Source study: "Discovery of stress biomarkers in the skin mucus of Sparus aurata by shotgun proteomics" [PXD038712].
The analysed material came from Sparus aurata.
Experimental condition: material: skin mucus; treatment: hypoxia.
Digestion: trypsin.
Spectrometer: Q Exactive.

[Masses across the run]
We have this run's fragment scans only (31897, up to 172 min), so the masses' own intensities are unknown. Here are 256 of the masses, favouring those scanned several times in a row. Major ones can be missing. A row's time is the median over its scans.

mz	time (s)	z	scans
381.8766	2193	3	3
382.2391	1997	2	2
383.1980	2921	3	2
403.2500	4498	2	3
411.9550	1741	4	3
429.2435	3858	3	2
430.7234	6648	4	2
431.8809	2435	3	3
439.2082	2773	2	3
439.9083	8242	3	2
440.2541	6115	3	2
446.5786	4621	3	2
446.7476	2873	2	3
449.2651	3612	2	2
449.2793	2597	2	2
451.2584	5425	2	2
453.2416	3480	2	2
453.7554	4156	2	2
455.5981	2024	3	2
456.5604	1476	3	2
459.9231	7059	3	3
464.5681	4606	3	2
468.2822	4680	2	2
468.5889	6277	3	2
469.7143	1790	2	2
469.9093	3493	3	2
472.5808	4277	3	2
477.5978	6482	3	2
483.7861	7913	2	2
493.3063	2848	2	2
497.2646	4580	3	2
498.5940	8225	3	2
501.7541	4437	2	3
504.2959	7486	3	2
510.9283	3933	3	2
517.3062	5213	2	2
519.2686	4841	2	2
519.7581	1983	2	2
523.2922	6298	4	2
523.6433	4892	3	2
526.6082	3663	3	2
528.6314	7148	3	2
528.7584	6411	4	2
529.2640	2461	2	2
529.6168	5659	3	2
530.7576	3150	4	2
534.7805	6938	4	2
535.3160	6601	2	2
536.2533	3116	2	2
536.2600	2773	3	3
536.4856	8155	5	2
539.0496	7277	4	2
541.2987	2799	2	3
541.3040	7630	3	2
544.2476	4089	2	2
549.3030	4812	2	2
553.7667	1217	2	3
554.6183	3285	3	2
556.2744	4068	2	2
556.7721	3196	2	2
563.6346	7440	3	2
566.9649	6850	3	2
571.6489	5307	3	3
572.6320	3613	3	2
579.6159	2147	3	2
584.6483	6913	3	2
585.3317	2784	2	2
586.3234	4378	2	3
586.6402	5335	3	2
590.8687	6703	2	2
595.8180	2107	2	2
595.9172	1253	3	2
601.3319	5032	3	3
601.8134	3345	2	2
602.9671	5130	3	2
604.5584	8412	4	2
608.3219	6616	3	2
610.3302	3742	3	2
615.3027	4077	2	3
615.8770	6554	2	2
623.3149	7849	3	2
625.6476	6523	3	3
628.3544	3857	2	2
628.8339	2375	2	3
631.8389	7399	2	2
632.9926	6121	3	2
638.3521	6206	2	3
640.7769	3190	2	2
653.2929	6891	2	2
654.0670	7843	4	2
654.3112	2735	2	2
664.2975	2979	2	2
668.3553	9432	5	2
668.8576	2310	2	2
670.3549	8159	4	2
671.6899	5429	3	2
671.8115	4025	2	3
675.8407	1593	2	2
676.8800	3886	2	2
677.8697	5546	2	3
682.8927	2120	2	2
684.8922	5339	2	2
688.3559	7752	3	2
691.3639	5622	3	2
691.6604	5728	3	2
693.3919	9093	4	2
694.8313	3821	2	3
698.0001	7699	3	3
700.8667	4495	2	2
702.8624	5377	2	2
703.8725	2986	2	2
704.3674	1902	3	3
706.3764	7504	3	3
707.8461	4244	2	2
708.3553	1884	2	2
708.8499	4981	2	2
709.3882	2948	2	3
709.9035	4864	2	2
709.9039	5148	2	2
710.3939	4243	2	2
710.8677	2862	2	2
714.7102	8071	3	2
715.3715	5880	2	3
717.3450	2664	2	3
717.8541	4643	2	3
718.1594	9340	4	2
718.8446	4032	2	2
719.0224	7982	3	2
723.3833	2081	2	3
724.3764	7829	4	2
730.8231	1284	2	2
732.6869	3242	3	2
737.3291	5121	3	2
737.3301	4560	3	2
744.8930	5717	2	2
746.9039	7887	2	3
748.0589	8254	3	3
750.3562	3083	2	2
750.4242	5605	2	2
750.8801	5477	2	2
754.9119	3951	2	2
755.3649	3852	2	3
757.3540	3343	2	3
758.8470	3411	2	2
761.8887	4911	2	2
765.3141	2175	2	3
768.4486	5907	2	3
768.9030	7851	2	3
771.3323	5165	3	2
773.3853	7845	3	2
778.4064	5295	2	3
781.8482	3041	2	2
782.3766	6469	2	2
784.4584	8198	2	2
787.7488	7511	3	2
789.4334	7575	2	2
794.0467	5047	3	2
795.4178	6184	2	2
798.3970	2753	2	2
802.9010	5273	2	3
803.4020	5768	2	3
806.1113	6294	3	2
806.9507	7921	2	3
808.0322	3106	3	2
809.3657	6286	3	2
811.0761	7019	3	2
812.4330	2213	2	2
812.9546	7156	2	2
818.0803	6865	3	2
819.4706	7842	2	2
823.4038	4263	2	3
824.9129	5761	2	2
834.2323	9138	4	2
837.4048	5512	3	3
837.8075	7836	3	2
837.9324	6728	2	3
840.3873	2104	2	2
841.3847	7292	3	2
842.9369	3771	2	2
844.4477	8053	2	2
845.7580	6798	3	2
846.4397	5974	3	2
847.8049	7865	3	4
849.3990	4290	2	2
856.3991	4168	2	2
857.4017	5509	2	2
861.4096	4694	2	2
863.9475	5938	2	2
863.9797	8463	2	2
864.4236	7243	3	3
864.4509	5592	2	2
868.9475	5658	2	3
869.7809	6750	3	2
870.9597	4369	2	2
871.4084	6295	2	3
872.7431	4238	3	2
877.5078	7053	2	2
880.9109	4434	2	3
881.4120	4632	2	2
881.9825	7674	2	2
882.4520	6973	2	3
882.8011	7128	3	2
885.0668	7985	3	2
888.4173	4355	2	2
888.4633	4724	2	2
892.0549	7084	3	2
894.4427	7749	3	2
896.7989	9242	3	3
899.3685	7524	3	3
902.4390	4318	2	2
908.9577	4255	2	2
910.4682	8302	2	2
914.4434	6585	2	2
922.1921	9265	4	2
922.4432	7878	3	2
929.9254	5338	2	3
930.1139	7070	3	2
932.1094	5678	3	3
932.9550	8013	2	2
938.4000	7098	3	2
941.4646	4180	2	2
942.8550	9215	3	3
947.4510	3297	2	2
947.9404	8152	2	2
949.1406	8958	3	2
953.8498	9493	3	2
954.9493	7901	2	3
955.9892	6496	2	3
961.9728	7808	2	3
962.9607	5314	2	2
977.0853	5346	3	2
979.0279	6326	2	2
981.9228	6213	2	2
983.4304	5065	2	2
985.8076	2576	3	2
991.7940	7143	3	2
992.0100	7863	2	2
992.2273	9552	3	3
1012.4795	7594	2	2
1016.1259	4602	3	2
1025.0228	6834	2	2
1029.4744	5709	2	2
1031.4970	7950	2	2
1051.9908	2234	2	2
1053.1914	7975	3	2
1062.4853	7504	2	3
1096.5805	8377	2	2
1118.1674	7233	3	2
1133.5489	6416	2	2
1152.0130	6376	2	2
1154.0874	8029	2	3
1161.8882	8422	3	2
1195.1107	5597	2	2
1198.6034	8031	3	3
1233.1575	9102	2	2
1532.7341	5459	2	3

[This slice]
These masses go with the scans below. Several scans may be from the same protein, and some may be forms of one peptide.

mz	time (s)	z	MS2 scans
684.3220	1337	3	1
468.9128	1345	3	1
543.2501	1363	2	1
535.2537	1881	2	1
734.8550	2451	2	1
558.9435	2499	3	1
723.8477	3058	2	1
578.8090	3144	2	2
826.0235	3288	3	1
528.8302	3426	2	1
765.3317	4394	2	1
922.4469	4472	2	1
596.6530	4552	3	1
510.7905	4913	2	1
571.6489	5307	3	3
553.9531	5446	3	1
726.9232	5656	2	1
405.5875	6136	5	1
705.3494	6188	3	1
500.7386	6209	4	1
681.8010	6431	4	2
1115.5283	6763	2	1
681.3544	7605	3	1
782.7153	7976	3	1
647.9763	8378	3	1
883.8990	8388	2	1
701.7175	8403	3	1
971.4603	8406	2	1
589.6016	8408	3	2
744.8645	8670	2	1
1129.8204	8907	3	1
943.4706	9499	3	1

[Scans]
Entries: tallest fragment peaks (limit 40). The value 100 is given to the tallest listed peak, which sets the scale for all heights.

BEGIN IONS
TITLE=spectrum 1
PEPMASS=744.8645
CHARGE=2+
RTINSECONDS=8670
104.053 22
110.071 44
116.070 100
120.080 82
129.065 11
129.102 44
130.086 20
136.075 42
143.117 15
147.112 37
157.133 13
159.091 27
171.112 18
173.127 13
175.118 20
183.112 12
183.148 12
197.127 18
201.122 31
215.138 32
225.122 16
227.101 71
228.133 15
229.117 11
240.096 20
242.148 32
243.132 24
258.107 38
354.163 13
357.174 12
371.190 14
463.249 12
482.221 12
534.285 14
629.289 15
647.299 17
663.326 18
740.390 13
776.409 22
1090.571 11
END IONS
Putative IDs:
1) EIEQFLENLQEP, 90%
Assigned peaks: y1 (116.070); b2 (243.132); b5 (647.299); y2-18 (227.101); b2-18 (225.122); b3-18 (354.163); b4-18 (482.221); b5-18 (629.289); a2 (215.138); int(LEN) (357.174); int(IEQ) (371.190); imm. F (120.080)

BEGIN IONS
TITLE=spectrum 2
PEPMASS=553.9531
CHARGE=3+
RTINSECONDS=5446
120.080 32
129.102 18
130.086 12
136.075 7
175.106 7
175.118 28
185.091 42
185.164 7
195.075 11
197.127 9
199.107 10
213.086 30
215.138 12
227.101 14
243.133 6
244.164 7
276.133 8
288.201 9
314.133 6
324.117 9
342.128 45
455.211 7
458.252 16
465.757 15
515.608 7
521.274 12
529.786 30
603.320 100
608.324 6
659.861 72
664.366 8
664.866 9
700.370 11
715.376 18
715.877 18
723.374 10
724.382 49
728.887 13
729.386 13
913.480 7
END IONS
Putative IDs:
1) DPELFQNVSEGLRR, 90%
Assigned peaks: y1 (175.118); y8(2+) (465.757); y9(2+) (529.786); y10(2+) (603.320); y11(2+) (659.861); y12(2+) (724.382); y13(3+) (515.608); b2 (213.086); b3 (342.128); b4 (455.211); y6-17 (700.370); y8-17 (913.480); y9-17(2+) (521.274); y12-18(2+) (715.376); b2-18 (195.075); b3-18 (324.117); a2 (185.091); a3 (314.133); int(PE-28) (199.107); int(EL-28) (215.138); int(PE) (227.101); int(EL) (243.133); int(FQ) (276.133); imm. F (120.080); y12-18(2+) iso1 (715.877)

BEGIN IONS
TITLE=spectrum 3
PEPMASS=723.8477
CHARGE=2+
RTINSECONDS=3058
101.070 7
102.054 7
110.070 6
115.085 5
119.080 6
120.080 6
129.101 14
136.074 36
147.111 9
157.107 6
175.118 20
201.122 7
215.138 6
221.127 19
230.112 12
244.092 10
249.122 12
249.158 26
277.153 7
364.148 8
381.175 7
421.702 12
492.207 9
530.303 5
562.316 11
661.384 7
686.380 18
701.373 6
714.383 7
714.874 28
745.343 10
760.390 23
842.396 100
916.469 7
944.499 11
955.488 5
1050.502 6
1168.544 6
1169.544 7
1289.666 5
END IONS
Putative IDs:
1) TFDQLPPEESQR, 99%
Assigned peaks: y1 (175.118); y6 (745.343); y7 (842.396); y7(2+) (421.702); y8 (955.488); b2 (249.122); b3 (364.148); b4 (492.207); y1-18 (157.107); a2 (221.127); imm. Q (101.070); imm. E (102.054); imm. F (120.080)
Probable second peptide in the scan: RSLITDTEQNLR, charge 2, m/z 723.39; its peaks: y4 (530.303); b6 (686.380); y6 (760.390); b8 (916.469); y11 (1289.666)

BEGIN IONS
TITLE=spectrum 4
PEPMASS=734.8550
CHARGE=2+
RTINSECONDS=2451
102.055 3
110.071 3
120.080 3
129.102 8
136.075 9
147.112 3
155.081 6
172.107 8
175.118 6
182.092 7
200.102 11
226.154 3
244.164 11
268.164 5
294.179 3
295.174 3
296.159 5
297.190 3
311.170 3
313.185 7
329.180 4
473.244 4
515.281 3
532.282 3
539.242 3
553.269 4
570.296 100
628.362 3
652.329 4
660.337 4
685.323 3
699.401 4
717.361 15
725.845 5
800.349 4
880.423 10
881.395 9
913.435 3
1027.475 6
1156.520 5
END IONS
Putative IDs:
1) QAIENLDDPPNSR, 99%
Assigned peaks: y1 (175.118); y4 (473.244); y5 (570.296); y6 (685.323); y7 (800.349); y8 (913.435); y9 (1027.475); y10 (1156.520); b2 (200.102); b3 (313.185); y5-17 (553.269); b2-18 (182.092); b3-18 (295.174); b3-17 (296.159); b5-17 (539.242); b6-17 (652.329); b8-18 (881.395); a2 (172.107); parent-18(2+) (725.845); imm. E (102.055)

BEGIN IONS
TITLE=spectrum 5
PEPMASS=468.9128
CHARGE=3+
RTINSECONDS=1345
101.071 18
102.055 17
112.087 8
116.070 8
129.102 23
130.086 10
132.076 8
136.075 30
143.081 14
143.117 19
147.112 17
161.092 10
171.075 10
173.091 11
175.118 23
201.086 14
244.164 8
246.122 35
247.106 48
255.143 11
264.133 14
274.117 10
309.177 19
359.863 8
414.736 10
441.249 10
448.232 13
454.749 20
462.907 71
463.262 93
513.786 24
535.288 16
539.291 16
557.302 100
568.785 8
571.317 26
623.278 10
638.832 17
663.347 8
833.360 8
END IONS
Putative IDs:
1) QYSTPTRPTTPR, 99%
Assigned peaks: y1 (175.118); y5 (571.317); y7(2+) (414.736); y8(2+) (463.262); y9(2+) (513.786); y10(2+) (557.302); y11(2+) (638.832); y2-17 (255.143); y8-17(2+) (454.749); b2-18 (274.117); a1 (101.071); a2 (264.133); parent-18(3+) (462.907); imm. R-17 (112.087); imm. Y (136.075)

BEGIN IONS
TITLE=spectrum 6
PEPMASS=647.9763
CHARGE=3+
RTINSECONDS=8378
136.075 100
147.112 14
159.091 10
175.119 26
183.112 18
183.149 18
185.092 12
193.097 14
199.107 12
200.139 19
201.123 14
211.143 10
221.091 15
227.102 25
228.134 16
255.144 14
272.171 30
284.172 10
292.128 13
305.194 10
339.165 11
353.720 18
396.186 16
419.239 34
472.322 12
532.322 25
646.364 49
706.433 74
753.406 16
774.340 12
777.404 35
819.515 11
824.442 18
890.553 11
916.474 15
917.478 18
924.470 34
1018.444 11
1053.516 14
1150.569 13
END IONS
Putative IDs:
1) QVQGYESPEFMNLFPR, 99%
Assigned peaks: y1 (175.119); y2 (272.171); y3 (419.239); y4 (532.322); y5 (646.364); y6 (777.404); y7 (924.470); y8 (1053.516); y9 (1150.569); b2 (228.134); b9 (1018.444); y2-17 (255.144); b3-17 (339.165); b4-17 (396.186); b7-18 (774.340); a2 (200.139); int(SP) (185.092); int(GY-28) (193.097); int(PE-28) (199.107); int(GY) (221.091); int(PE) (227.102); imm. Y (136.075)

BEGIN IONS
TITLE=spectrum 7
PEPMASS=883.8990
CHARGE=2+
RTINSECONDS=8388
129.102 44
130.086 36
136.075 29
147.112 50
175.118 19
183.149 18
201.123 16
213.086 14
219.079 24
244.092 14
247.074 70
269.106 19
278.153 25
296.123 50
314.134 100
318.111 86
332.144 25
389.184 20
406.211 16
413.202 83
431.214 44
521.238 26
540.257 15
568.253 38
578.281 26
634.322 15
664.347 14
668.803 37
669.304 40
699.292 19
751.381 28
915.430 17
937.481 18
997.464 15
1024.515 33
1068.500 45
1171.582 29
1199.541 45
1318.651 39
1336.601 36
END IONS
Putative IDs:
1) DMAIHMADTFIDQMK, 99%
Assigned peaks: y1 (147.112); y2 (278.153); y3 (406.211); y4 (521.238); y5 (634.322); y8 (997.464); y9 (1068.500); y10 (1199.541); y11 (1336.601); y11(2+) (668.803); b2 (247.074); b3 (318.111); b5 (568.253); b6 (699.292); y1-18 (129.102); y1-17 (130.086); y3-17 (389.184); a2 (219.079); a5 (540.257); int(DQ) (244.092); int(HM) (269.106); y11(2+) iso1 (669.304)

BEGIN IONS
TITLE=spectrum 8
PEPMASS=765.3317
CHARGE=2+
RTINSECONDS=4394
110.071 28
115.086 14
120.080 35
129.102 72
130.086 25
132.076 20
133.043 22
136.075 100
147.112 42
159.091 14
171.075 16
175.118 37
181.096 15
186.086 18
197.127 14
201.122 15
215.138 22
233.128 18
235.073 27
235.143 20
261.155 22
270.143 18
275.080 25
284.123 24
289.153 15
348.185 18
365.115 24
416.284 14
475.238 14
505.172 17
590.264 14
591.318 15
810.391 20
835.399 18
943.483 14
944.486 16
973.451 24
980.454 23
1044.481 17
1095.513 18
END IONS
Putative IDs:
1) NC[Carbamidomethyl]FQNYLDYHR, 99%
Assigned peaks: y1 (175.118); y3 (475.238); y4 (590.264); y7 (980.454); b2 (275.080); imm. H (110.071); imm. F (120.080); imm. C(cam) (133.043); imm. Y (136.075)

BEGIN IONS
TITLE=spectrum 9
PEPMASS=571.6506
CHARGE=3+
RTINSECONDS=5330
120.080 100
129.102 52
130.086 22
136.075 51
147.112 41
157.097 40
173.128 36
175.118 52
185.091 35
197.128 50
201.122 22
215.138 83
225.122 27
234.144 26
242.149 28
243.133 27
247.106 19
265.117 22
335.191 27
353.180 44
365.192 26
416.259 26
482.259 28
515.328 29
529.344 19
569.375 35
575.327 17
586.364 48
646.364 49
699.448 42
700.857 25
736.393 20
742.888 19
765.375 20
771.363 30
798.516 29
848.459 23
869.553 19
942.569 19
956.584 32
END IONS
Putative IDs:
1) HNIPIAVATSSAGVTFK, 90%
Assigned peaks: y1 (147.112); b3 (365.192); b5 (575.327); b6 (646.364); y1-18 (129.102); y1-17 (130.086); imm. F (120.080)

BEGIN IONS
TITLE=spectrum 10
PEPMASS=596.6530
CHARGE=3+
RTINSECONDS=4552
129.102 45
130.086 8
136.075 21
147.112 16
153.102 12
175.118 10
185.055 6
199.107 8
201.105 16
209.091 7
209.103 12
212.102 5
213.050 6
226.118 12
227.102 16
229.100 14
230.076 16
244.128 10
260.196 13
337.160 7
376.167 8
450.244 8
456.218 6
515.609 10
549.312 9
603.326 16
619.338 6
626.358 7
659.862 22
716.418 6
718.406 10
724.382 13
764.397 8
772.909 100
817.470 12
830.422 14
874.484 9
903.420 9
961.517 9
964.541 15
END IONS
Compared with scan 2, this peptide measures about 128.10 Da heavier. Recurring here: that scan's y1, y10(2+), y11(2+), y12(2+) and y13(3+).
Putative IDs:
1) KDPELFQNVSEGLRR, 90%
Assigned peaks: y1 (175.118); y10(2+) (603.326); y11(2+) (659.862); y12(2+) (724.382); y13(2+) (772.909); y13(3+) (515.609); y14(2+) (830.422); b2 (244.128); y13-17(2+) (764.397); b2-18 (226.118); b2-17 (227.102)

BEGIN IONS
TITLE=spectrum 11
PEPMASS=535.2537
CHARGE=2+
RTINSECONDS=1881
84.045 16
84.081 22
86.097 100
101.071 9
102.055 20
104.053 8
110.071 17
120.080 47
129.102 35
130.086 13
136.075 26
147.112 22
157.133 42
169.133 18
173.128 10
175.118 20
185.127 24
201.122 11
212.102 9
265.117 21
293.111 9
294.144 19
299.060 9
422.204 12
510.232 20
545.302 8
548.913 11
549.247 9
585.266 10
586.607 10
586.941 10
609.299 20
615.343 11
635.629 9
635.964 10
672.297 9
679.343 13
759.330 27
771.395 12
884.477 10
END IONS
Putative IDs:
1) NPVSSYSGMK, 99%
Assigned peaks: y1 (147.112); y4 (422.204); y5 (585.266); y6 (672.297); y7 (759.330); b2 (212.102); y1-18 (129.102); y1-17 (130.086); b3-17 (294.144); imm. K-17 (84.081); imm. M (104.053); imm. Y (136.075)

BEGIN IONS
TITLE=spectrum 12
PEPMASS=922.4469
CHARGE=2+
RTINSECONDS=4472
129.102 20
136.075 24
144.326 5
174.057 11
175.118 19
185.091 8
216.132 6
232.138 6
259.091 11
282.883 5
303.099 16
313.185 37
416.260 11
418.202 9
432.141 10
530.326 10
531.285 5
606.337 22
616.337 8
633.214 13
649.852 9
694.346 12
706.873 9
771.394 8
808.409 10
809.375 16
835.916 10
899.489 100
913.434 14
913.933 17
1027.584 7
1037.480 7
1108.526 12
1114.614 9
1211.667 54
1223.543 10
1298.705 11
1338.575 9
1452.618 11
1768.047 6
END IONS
Putative IDs:
1) [Acetyl]-MEENSPSKPSVAELAGR, 99%
Assigned peaks: y1 (175.118); y2 (232.138); y4 (416.260); y6 (616.337); y9 (899.489); y10 (1027.584); y11 (1114.614); y12 (1211.667); y12(2+) (606.337); y13 (1298.705); y13(2+) (649.852); y14(2+) (706.873); y15(2+) (771.394); y16(2+) (835.916); b1 (174.057); b2 (303.099); b3 (432.141); b5 (633.214); parent-18(2+) (913.434); parent-17(2+) (913.933); int(SP) (185.091); int(SK) (216.132); int(EE) (259.091); int(PSK) (313.185)

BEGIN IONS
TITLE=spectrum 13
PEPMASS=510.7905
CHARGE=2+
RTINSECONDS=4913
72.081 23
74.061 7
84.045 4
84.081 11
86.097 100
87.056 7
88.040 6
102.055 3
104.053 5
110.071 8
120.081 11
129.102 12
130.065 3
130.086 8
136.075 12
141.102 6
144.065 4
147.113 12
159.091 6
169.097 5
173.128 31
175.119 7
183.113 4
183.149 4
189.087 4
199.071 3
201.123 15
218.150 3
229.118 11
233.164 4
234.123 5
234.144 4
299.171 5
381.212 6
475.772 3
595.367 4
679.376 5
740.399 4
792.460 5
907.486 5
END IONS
Putative IDs:
1) IDLANIYAK, 65%
2) IDLANLYAK, 30%
Assigned peaks for the leading candidate: y1 (147.113); y2 (218.150); y3 (381.212); y6 (679.376); y7 (792.460); y8 (907.486); b2 (229.118); y1-18 (129.102); y1-17 (130.086); a2 (201.123); int(LAN) (299.171); imm. K-17 (84.081); imm. L/I (86.097); imm. N (87.056); imm. D (88.040); imm. Y (136.075)

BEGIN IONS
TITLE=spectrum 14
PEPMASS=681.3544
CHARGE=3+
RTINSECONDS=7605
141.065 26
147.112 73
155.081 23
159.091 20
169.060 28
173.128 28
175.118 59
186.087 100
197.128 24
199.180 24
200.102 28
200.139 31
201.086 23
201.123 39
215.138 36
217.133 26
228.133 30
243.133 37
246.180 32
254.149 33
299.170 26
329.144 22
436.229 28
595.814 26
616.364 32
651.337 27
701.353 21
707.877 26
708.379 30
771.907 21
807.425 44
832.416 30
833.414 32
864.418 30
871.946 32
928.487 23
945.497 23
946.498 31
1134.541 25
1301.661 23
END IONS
Putative IDs: unassigned

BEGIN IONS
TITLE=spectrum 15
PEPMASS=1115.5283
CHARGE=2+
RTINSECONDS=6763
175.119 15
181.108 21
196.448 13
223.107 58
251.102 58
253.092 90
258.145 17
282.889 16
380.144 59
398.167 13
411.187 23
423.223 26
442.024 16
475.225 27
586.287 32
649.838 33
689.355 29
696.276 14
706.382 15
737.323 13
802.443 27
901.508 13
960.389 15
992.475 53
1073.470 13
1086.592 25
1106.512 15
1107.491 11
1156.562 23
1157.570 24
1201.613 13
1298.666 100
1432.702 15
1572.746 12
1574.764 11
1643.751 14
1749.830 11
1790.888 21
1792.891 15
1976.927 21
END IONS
Putative IDs:
1) HDPTNMTYISNQAAVYFEK at M+1, 90%
Assigned peaks: y3 (423.223); y4 (586.287); y10 (1156.562); y12 (1432.702); y17 (1976.927); b2 (253.092); b6 (696.276); b8 (960.389); b9 (1073.470); b13(2+) (737.323); b15 (1643.751); y2-18 (258.145); parent-17(2+) (1106.512); y10 iso1 (1157.570)

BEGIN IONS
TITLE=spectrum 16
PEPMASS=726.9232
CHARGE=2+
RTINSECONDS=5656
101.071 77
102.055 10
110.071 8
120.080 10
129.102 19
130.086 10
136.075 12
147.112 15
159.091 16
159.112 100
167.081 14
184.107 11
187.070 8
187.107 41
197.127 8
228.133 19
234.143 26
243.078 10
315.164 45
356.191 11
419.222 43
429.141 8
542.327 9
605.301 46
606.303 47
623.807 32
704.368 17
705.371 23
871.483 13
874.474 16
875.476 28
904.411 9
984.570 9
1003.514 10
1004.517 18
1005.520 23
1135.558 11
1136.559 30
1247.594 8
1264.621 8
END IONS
Putative IDs:
1) VQQLILESPLGQK, 99%
Assigned peaks: y1 (147.112); y5 (542.327); y8 (871.483); y9 (984.570); b2 (228.133); b3 (356.191); y1-18 (129.102); y1-17 (130.086); y3-17 (315.164); imm. Q (101.071); imm. E (102.055)

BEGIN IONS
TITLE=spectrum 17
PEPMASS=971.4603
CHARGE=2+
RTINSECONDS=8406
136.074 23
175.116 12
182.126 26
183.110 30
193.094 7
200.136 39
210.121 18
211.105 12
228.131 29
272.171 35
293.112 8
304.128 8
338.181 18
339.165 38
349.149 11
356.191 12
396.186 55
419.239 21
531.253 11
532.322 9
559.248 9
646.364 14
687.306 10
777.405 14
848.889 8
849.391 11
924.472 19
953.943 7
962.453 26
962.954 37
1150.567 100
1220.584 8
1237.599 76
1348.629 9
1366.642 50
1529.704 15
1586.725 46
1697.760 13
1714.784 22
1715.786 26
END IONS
The same neutral mass as scan 6, at another charge and at about the same time. The peaks in common include scan 6's y1, y2, y3, y4, y5, y6, y7 and y9.
Putative IDs:
1) QVQGYESPEFMNLFPR, 99%
Assigned peaks: y1 (175.116); y2 (272.171); y3 (419.239); y4 (532.322); y5 (646.364); y6 (777.405); y7 (924.472); y9 (1150.567); y10 (1237.599); y11 (1366.642); y12 (1529.704); y13 (1586.725); y14 (1714.784); b2 (228.131); b3 (356.191); y11-18 (1348.629); y14-17 (1697.760); y14-18(2+) (848.889); b2-18 (210.121); b2-17 (211.105); b3-18 (338.181); b3-17 (339.165); b4-17 (396.186); b5-17 (559.248); b6-18 (687.306); a2 (200.136); parent-18(2+) (962.453); int(YE) (293.112); int(QGY) (349.149); imm. Y (136.074); y14-18(2+) iso1 (849.391); parent-18(2+) iso1 (962.954); y14 iso1 (1715.786)

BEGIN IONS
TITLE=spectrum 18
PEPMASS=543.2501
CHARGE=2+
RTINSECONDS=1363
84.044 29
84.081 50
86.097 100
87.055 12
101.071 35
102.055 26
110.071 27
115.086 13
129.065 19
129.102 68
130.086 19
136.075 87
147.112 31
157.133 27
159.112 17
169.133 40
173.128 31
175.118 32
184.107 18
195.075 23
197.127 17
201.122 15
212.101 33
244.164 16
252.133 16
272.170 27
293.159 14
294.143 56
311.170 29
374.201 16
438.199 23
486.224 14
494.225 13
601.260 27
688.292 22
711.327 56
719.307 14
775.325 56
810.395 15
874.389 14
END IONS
Compared with scan 11, this peptide measures about 15.99 Da heavier. The peaks in common include scan 11's b2 and y1. Moved by the same mass: scan 11's y4 to 438.199, y5 to 601.260, y6 to 688.292, y7 to 775.325.
Putative IDs:
1) NPVSSYSGM[Oxidation]K, 99%
Assigned peaks: y1 (147.112); y2 (294.143); y4 (438.199); y5 (601.260); y6 (688.292); y7 (775.325); y8 (874.389); y9(2+) (486.224); b2 (212.101); b3 (311.170); y1-18 (129.102); y1-17 (130.086); y4-64 (374.201); y7-64 (711.327); y8-64 (810.395); b2-17 (195.075); b3-18 (293.159); a1 (87.055); a2 (184.107); imm. K-17 (84.081); imm. Y (136.075)

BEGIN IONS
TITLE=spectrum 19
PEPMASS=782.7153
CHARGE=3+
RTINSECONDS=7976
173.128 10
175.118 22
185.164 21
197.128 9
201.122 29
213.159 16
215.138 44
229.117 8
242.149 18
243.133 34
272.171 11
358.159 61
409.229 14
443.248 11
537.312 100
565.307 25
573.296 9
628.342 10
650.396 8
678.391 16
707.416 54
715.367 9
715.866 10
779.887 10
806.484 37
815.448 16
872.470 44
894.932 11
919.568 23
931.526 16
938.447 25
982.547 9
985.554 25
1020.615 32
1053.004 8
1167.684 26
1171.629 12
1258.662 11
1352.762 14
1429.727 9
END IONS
Putative IDs:
1) LEDISTEEGNSWLGHIYNLR, 99%
Assigned peaks: y1 (175.118); y4 (565.307); y5 (678.391); y6 (815.448); y7 (872.470); y8 (985.554); y9 (1171.629); y10 (1258.662); y12 (1429.727); y12(2+) (715.367); y13(2+) (779.887); y15(2+) (894.932); y16(2+) (938.447); b2 (243.133); b3 (358.159); a2 (215.138); int(IS-28) (173.128); int(IS) (201.122); int(DI) (229.117); y12(2+) iso1 (715.866)
Probable second peptide in the scan: VLGQFTLVGIPPAPR, charge 2, m/z 782.96; its peaks: b2 (213.159); y2 (272.171); y5 (537.312); y6 (650.396); y7 (707.416); y8 (806.484); y9 (919.568); y10 (1020.615); y11 (1167.684); y13 (1352.762)

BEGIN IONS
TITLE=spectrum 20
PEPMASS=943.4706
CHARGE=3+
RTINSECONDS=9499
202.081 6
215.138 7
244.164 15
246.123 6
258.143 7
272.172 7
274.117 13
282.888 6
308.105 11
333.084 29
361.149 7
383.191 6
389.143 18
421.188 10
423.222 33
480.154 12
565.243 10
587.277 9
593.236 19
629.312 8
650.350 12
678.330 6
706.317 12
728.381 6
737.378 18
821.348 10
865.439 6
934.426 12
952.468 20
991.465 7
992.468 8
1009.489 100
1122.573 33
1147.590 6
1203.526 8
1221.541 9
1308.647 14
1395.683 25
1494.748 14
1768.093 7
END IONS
Putative IDs:
1) GDC[Carbamidomethyl]FILDLGETIVSWIGSQSNIFEK, 90%
Assigned peaks: y3 (423.222); y5 (650.350); y6 (737.378); y7 (865.439); y8 (952.468); y9 (1009.489); y10 (1122.573); y11 (1308.647); y12 (1395.683); y13 (1494.748); b3 (333.084); b4 (480.154); b5 (593.236); b6 (706.317); b7 (821.348); b8 (934.426); b11 (1221.541); y2-18 (258.143); y9-17 (992.468); b11-18 (1203.526); a5 (565.243); int(SN) (202.081); int(TI) (215.138); int(SW-28) (246.123); int(SW) (274.117); int(C[Carbamidomethyl]F) (308.105); int(C[Carbamidomethyl]FI) (421.188)

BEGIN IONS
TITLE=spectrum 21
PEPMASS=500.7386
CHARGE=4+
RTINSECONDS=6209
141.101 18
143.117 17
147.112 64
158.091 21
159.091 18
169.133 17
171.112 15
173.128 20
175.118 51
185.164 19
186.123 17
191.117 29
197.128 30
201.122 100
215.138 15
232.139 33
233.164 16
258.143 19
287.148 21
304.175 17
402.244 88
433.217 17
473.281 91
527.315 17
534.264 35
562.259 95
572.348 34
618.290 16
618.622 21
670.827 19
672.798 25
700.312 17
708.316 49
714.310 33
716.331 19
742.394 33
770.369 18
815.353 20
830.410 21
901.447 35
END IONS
Putative IDs:
1) FANRPFSLDHFDDYQK, 60%
Assigned peaks: y1 (147.112); y6 (815.353); y15(3+) (618.290); b15(3+) (618.622); y2-17 (258.143); a2 (191.117)

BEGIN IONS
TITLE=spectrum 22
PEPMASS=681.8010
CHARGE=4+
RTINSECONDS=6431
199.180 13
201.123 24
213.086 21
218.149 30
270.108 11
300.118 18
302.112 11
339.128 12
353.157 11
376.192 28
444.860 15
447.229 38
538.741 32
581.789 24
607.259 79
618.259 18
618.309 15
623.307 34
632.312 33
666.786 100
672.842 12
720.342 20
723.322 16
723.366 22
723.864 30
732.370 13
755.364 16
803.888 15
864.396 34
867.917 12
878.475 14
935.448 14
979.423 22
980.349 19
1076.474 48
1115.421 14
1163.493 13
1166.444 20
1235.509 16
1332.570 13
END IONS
Putative IDs:
1) MDKEETMDWILPSDYDHAEAEAK, 90%
Assigned peaks: y2 (218.149); y6 (618.309); y7 (755.364); y11 (1235.509); y11(2+) (618.259); y12 (1332.570); y12(2+) (666.786); y12(3+) (444.860); y13(2+) (723.322); b9 (1166.444); y2-17 (201.123); y15-17(2+) (864.396); int(PSD) (300.118)

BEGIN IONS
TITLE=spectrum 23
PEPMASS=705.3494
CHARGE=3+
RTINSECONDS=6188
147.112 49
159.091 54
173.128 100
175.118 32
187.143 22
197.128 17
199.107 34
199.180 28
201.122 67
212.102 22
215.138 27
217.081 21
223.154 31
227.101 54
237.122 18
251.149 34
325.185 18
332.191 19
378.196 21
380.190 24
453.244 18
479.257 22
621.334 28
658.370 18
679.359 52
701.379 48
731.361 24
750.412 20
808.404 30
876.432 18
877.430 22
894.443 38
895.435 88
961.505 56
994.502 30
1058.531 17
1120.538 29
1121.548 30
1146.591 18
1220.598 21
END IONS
Putative IDs:
1) EIHLQWSPEVSESLTSGSK, 99%
Assigned peaks: y1 (147.112); y4 (378.196); y7 (679.359); y8 (808.404); y9 (895.435); y10 (994.502); y12 (1220.598); b3 (380.190); b5 (621.334); b7 (894.443); b9 (1120.538); b7-18 (876.432); a2 (215.138); int(SL-28) (173.128); int(PE-28) (199.107); int(SL) (201.122); int(SE) (217.081); int(IH-28) (223.154); int(PE) (227.101); int(IH) (251.149); imm. W (159.091); b9 iso1 (1121.548)

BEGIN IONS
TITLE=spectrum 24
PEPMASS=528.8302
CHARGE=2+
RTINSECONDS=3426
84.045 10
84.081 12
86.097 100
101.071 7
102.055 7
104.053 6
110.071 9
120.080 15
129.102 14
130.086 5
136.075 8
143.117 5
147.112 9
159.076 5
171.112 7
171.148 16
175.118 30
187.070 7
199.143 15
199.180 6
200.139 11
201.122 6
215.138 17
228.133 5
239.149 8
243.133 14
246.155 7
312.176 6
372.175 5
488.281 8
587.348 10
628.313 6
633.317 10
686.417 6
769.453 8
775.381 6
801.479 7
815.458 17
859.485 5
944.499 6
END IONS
Putative IDs:
1) VREIASLIR, 90%
Assigned peaks: y1 (175.118); y7 (801.479); b7 (769.453); b2-17 (239.149); imm. E-18 (84.045); imm. L/I (86.097); imm. E (102.055)

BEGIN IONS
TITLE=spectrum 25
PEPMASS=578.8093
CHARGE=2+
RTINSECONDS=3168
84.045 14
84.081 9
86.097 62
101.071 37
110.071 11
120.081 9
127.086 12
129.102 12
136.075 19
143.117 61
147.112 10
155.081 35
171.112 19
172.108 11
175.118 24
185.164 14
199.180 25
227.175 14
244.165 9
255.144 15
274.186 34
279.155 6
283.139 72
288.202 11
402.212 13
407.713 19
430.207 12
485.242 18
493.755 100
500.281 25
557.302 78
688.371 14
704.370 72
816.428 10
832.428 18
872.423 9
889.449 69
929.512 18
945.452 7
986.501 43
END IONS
Putative IDs:
1) AVPGQFGPEVR, 99%
Assigned peaks: y1 (175.118); y2 (274.186); y4 (500.281); y5 (557.302); y5(2+) (279.155); y6 (704.370); y7 (832.428); y8 (889.449); y9 (986.501); y9(2+) (493.755); b2 (171.112); y7-18(2+) (407.713); y8-17 (872.423); y9-17(2+) (485.242); a2 (143.117); int(PG-28) (127.086); int(PG) (155.081); int(PGQ) (283.139); int(PGQF) (430.207); imm. E-18 (84.045); imm. Q (101.071); imm. F (120.081)

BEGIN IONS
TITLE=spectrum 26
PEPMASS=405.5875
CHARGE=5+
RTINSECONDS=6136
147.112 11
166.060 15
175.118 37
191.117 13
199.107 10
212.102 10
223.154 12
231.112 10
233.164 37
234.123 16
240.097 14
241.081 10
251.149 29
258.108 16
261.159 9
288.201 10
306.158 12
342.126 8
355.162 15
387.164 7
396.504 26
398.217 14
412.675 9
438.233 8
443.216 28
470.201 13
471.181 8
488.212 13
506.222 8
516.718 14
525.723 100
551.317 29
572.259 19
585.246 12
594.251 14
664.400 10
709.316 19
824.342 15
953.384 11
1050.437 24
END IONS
Putative IDs:
1) QEFTAFLHPEDHEHMR, 99%
Assigned peaks: y1 (175.118); y2 (306.158); y3 (443.216); y4 (572.259); y5 (709.316); y5(2+) (355.162); y6 (824.342); y6(2+) (412.675); y7 (953.384); y8 (1050.437); y8(2+) (525.723); y9(2+) (594.251); y9(3+) (396.504); b2 (258.108); b4 (506.222); y8-18(2+) (516.718); y9-18(2+) (585.246); b2-18 (240.097); b2-17 (241.081); b3-18 (387.164); b4-18 (488.212); int(LH-28) (223.154); int(FL-28) (233.164); int(LH) (251.149); int(FL) (261.159); int(PED) (342.126); int(FLH) (398.217)

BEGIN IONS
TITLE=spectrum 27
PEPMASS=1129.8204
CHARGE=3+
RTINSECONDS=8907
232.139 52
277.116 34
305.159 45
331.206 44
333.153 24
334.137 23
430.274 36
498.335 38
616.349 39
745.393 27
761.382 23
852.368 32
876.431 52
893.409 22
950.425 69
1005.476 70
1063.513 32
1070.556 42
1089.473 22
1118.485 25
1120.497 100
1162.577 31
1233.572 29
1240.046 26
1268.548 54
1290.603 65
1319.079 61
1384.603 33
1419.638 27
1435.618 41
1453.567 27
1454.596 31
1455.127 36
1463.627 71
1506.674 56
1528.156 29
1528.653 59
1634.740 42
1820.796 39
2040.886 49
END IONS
Putative IDs:
1) GGAFEGTMTGPFGHGYGEGASEGIDEMEWVVGR, 90%
Assigned peaks: y2 (232.139); y3 (331.206); y4 (430.274); y5 (616.349); y6 (745.393); y7 (876.431); y8 (1005.476); y9 (1120.497); y10 (1233.572); y11 (1290.603); y12 (1419.638); y13 (1506.674); y15 (1634.740); y17 (1820.796); y19 (2040.886); y20(2+) (1089.473); y23(2+) (1240.046); y24(2+) (1268.548); y25(2+) (1319.079); y26(2+) (1384.603); y28(2+) (1463.627); y29(2+) (1528.156); b4 (333.153); y28-17(2+) (1455.127); a4 (305.159); int(FE) (277.116); int(FEG) (334.137); y29(2+) iso1 (1528.653)
Probable second peptide in the scan: DGSLQQLLSGENEAYDYDLIVIGGGSGGLAC[Carbamidomethyl]SK, charge 3, m/z 1129.54; its peaks: y10 (893.409); y11 (950.425); y12 (1063.513); y13 (1162.577)

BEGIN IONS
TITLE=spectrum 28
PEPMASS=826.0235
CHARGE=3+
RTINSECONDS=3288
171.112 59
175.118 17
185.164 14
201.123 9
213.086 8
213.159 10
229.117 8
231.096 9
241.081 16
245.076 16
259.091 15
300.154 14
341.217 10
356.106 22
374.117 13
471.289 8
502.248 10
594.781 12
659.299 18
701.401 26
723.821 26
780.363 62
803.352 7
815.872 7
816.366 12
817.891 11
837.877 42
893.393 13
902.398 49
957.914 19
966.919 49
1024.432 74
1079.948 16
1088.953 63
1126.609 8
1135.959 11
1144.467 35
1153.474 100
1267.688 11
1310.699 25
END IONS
Putative IDs:
1) AVEEDEEDLEENEEDEQIRR, 99%
Assigned peaks: y1 (175.118); y5 (701.401); y9(2+) (594.781); y10(2+) (659.299); y11(2+) (723.821); y12(2+) (780.363); y13(2+) (837.877); y14(2+) (902.398); y15(2+) (966.919); y16(2+) (1024.432); y17(2+) (1088.953); y18(2+) (1153.474); b2 (171.112); b3 (300.154); y14-18(2+) (893.393); y15-18(2+) (957.914); y17-18(2+) (1079.948); y18-18(2+) (1144.467); int(VE-28) (201.123); int(VE) (229.117); int(EE-28) (231.096); int(EE-18) (241.081); int(ED) (245.076); int(EE) (259.091); int(EED-18) (356.106); int(EED) (374.117)

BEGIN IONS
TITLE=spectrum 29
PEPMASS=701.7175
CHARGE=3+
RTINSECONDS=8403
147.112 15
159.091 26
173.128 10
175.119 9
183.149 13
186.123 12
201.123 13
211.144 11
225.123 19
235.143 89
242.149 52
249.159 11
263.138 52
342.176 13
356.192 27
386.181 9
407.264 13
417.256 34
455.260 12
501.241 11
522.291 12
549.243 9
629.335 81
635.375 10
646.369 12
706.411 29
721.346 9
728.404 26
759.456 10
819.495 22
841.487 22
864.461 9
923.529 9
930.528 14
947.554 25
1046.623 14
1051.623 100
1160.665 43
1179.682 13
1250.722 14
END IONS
Putative IDs:
1) VYIGSFWAQPLLVPDNRK, 99%
Assigned peaks: y1 (147.112); y3 (417.256); y5 (629.335); y6 (728.404); y7 (841.487); y9 (1051.623); y10 (1179.682); y11 (1250.722); y15(2+) (864.461); b2 (263.138); y6-17(2+) (356.192); a2 (235.143); int(PL-28) (183.149); int(PL) (211.144); int(WAQ) (386.181); imm. W (159.091)
Probable second peptide in the scan: LQNVQIALDFLK, charge 2, m/z 701.41; its peaks: b2 (242.149); y3 (407.264); b4 (455.260); y4 (522.291); y5 (635.375); y6 (706.411); y7 (819.495); y8 (947.554); y9 (1046.623); y10 (1160.665)

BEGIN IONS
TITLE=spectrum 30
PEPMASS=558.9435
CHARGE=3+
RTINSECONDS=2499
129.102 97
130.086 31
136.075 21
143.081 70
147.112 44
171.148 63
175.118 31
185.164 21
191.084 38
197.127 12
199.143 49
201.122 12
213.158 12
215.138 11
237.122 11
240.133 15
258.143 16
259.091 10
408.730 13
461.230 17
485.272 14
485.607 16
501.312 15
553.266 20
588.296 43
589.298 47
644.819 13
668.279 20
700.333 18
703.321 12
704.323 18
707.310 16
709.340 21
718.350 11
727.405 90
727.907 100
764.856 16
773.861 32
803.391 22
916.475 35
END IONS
Putative IDs:
1) KEEVEDEARELAEK, 90%
Assigned peaks: y1 (147.112); y7(2+) (408.730); y11(2+) (644.819); y12(2+) (709.340); y13(2+) (773.861); b2 (258.143); b12(2+) (700.333); b13(2+) (764.856); y1-18 (129.102); y1-17 (130.086); y6-18 (727.405); b2-18 (240.133); parent-17(3+) (553.266)

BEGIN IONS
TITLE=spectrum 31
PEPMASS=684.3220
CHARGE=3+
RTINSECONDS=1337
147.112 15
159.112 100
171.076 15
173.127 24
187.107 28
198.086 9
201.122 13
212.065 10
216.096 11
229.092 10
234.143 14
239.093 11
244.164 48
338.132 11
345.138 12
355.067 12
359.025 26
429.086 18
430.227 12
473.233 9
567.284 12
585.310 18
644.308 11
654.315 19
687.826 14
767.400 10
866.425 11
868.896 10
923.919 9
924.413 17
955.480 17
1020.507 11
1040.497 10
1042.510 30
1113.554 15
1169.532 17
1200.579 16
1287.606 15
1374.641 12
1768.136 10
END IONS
Putative IDs:
1) SVQSSSTSSSASSTLSHGEPK, 99%
Assigned peaks: y1 (147.112); y2 (244.164); y4 (430.227); y5 (567.284); y6 (654.315); y7 (767.400); y9 (955.480); y10 (1042.510); y11 (1113.554); y12 (1200.579); y13 (1287.606); y13(2+) (644.308); y14 (1374.641); y14(2+) (687.826); y18(2+) (868.896); b2 (187.107); y19-18(2+) (923.919); y19-17(2+) (924.413); a2 (159.112); int(LS-28) (173.127); int(QS-18) (198.086); int(LS) (201.122); int(QS) (216.096)

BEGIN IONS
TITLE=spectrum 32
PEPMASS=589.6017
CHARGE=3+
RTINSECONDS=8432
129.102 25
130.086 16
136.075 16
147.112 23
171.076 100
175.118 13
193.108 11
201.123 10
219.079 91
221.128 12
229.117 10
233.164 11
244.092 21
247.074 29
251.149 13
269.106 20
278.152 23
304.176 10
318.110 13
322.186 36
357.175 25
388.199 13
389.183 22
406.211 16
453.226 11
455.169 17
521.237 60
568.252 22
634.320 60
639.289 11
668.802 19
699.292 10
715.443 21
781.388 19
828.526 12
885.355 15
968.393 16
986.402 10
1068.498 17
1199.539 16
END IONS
Same neutral mass as scan 7, in a different charge state. Recurring here: scan 7's y1, y2, y3, y4, y5, y9, y10 and y11(2+).
Putative IDs:
1) DMAIHMADTFIDQMK, 99%
Assigned peaks: y1 (147.112); y2 (278.152); y3 (406.211); y4 (521.237); y5 (634.320); y6 (781.388); y9 (1068.498); y10 (1199.539); y11(2+) (668.802); b2 (247.074); b3 (318.110); b5 (568.252); b6 (699.292); b8 (885.355); b9 (986.402); y1-18 (129.102); y1-17 (130.086); y3-18 (388.199); y3-17 (389.183); b9-18 (968.393); a2 (219.079); int(ID-28) (201.123); int(ID) (229.117); int(DQ) (244.092); int(IH) (251.149); int(HM) (269.106); int(AIH) (322.186); int(IDQ) (357.175); int(MAIH) (453.226); int(HMAD) (455.169)

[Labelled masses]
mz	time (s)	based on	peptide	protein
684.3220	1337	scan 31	SVQSSSTSSSASSTLSHGEPK	a variant or close relative of dip2bb
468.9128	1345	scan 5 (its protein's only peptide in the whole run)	QYSTPTRPTTPR	pcf11 (rests on one peptide)
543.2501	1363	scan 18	NPVSSYSGM[Oxidation]K	a variant or close relative of Interferon-induced protein with tetratricopeptide repeats 1-like (A0A671URK2)
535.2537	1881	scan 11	NPVSSYSGMK	a variant or close relative of Interferon-induced protein with tetratricopeptide repeats 1-like (A0A671URK2)
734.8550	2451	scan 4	QAIENLDDPPNSR	RBM45
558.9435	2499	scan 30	KEEVEDEARELAEK	a variant or close relative of Interferon-induced protein with tetratricopeptide repeats 1-like (A0A671URK2)
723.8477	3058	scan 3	TFDQLPPEESQR	CALU
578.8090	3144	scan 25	AVPGQFGPEVR	CAPG
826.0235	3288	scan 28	AVEEDEEDLEENEEDEQIRR	psmg1
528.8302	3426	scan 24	VREIASLIR	CAPG
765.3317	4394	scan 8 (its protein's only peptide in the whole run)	NC[Carbamidomethyl]FQNYLDYHR	Cytochrome c oxidase subunit 6B1 (A0A671WAR2) (rests on one peptide)
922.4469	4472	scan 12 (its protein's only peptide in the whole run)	[Acetyl]-MEENSPSKPSVAELAGR	Zgc:153184 (A0A671TDN2) (rests on one peptide)
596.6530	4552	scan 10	KDPELFQNVSEGLRR	EHD1
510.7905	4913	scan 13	IDLANIYAK (I or L uncertain)	Interferon-induced protein with tetratricopeptide repeats 1-like (A0A671URK2)
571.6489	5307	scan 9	HNIPIAVATSSAGVTFK	PUDP
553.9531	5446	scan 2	DPELFQNVSEGLRR	EHD1
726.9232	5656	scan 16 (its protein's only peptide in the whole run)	VQQLILESPLGQK	LARS2 (rests on one peptide)
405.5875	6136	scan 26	QEFTAFLHPEDHEHMR	CALU
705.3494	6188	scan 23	EIHLQWSPEVSESLTSGSK	psmg1
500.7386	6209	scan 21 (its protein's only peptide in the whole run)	FANRPFSLDHFDDYQK (uncertain)	TTLL12, if the peptide is right (rests on one peptide)
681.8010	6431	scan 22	MDKEETMDWILPSDYDHAEAEAK	CALU
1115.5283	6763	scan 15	HDPTNMTYISNQAAVYFEK at M+1	STIP1
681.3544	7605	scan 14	unknown	-
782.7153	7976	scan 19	LEDISTEEGNSWLGHIYNLR	a variant or close relative of Interferon-induced protein with tetratricopeptide repeats 1-like (A0A671URK2)
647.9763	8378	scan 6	QVQGYESPEFMNLFPR	CAPG
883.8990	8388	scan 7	DMAIHMADTFIDQMK	CAPG
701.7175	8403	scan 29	VYIGSFWAQPLLVPDNRK	EHD1
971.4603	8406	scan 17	QVQGYESPEFMNLFPR	CAPG
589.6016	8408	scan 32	DMAIHMADTFIDQMK	CAPG
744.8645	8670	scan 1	EIEQFLENLQEP	Interferon-induced protein with tetratricopeptide repeats 1-like (A0A671URK2)
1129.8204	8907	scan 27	GGAFEGTMTGPFGHGYGEGASEGIDEMEWVVGR	EHD1
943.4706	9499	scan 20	GDC[Carbamidomethyl]FILDLGETIVSWIGSQSNIFEK	CAPG

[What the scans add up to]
- Scans 1, 11, 13, 18, 19 and 30: 5 peptides of Interferon-induced protein with tetratricopeptide repeats 1-like (LOC115590993, A0A671URK2) or of its close relatives.
- Scans 2, 10, 27 and 29: 4 peptides of EH domain-containing protein 1 (EHD1, A0A671WGY5). These scans cover residues 8-22, 247-264 and 406-438 of its 532 residues.
- Scans 3, 22 and 26: 3 peptides of Calumenin a (CALU, A0A671UDV4). These scans cover residues 60-71, 174-189 and 249-271 of its 315 residues.
- Scans 6, 7, 17, 20, 24, 25 and 32: 5 peptides of Macrophage-capping protein (CAPG, A0A671VU84). These scans cover residues 23-33, 113-128, 177-201, 204-212 and 319-333 of its 361 residues.
- Scans 23 and 28: 2 peptides of Proteasome assembly chaperone 1 (psmg1, A0A671TTW9). These scans cover residues 15-34 and 41-59 of its 279 residues.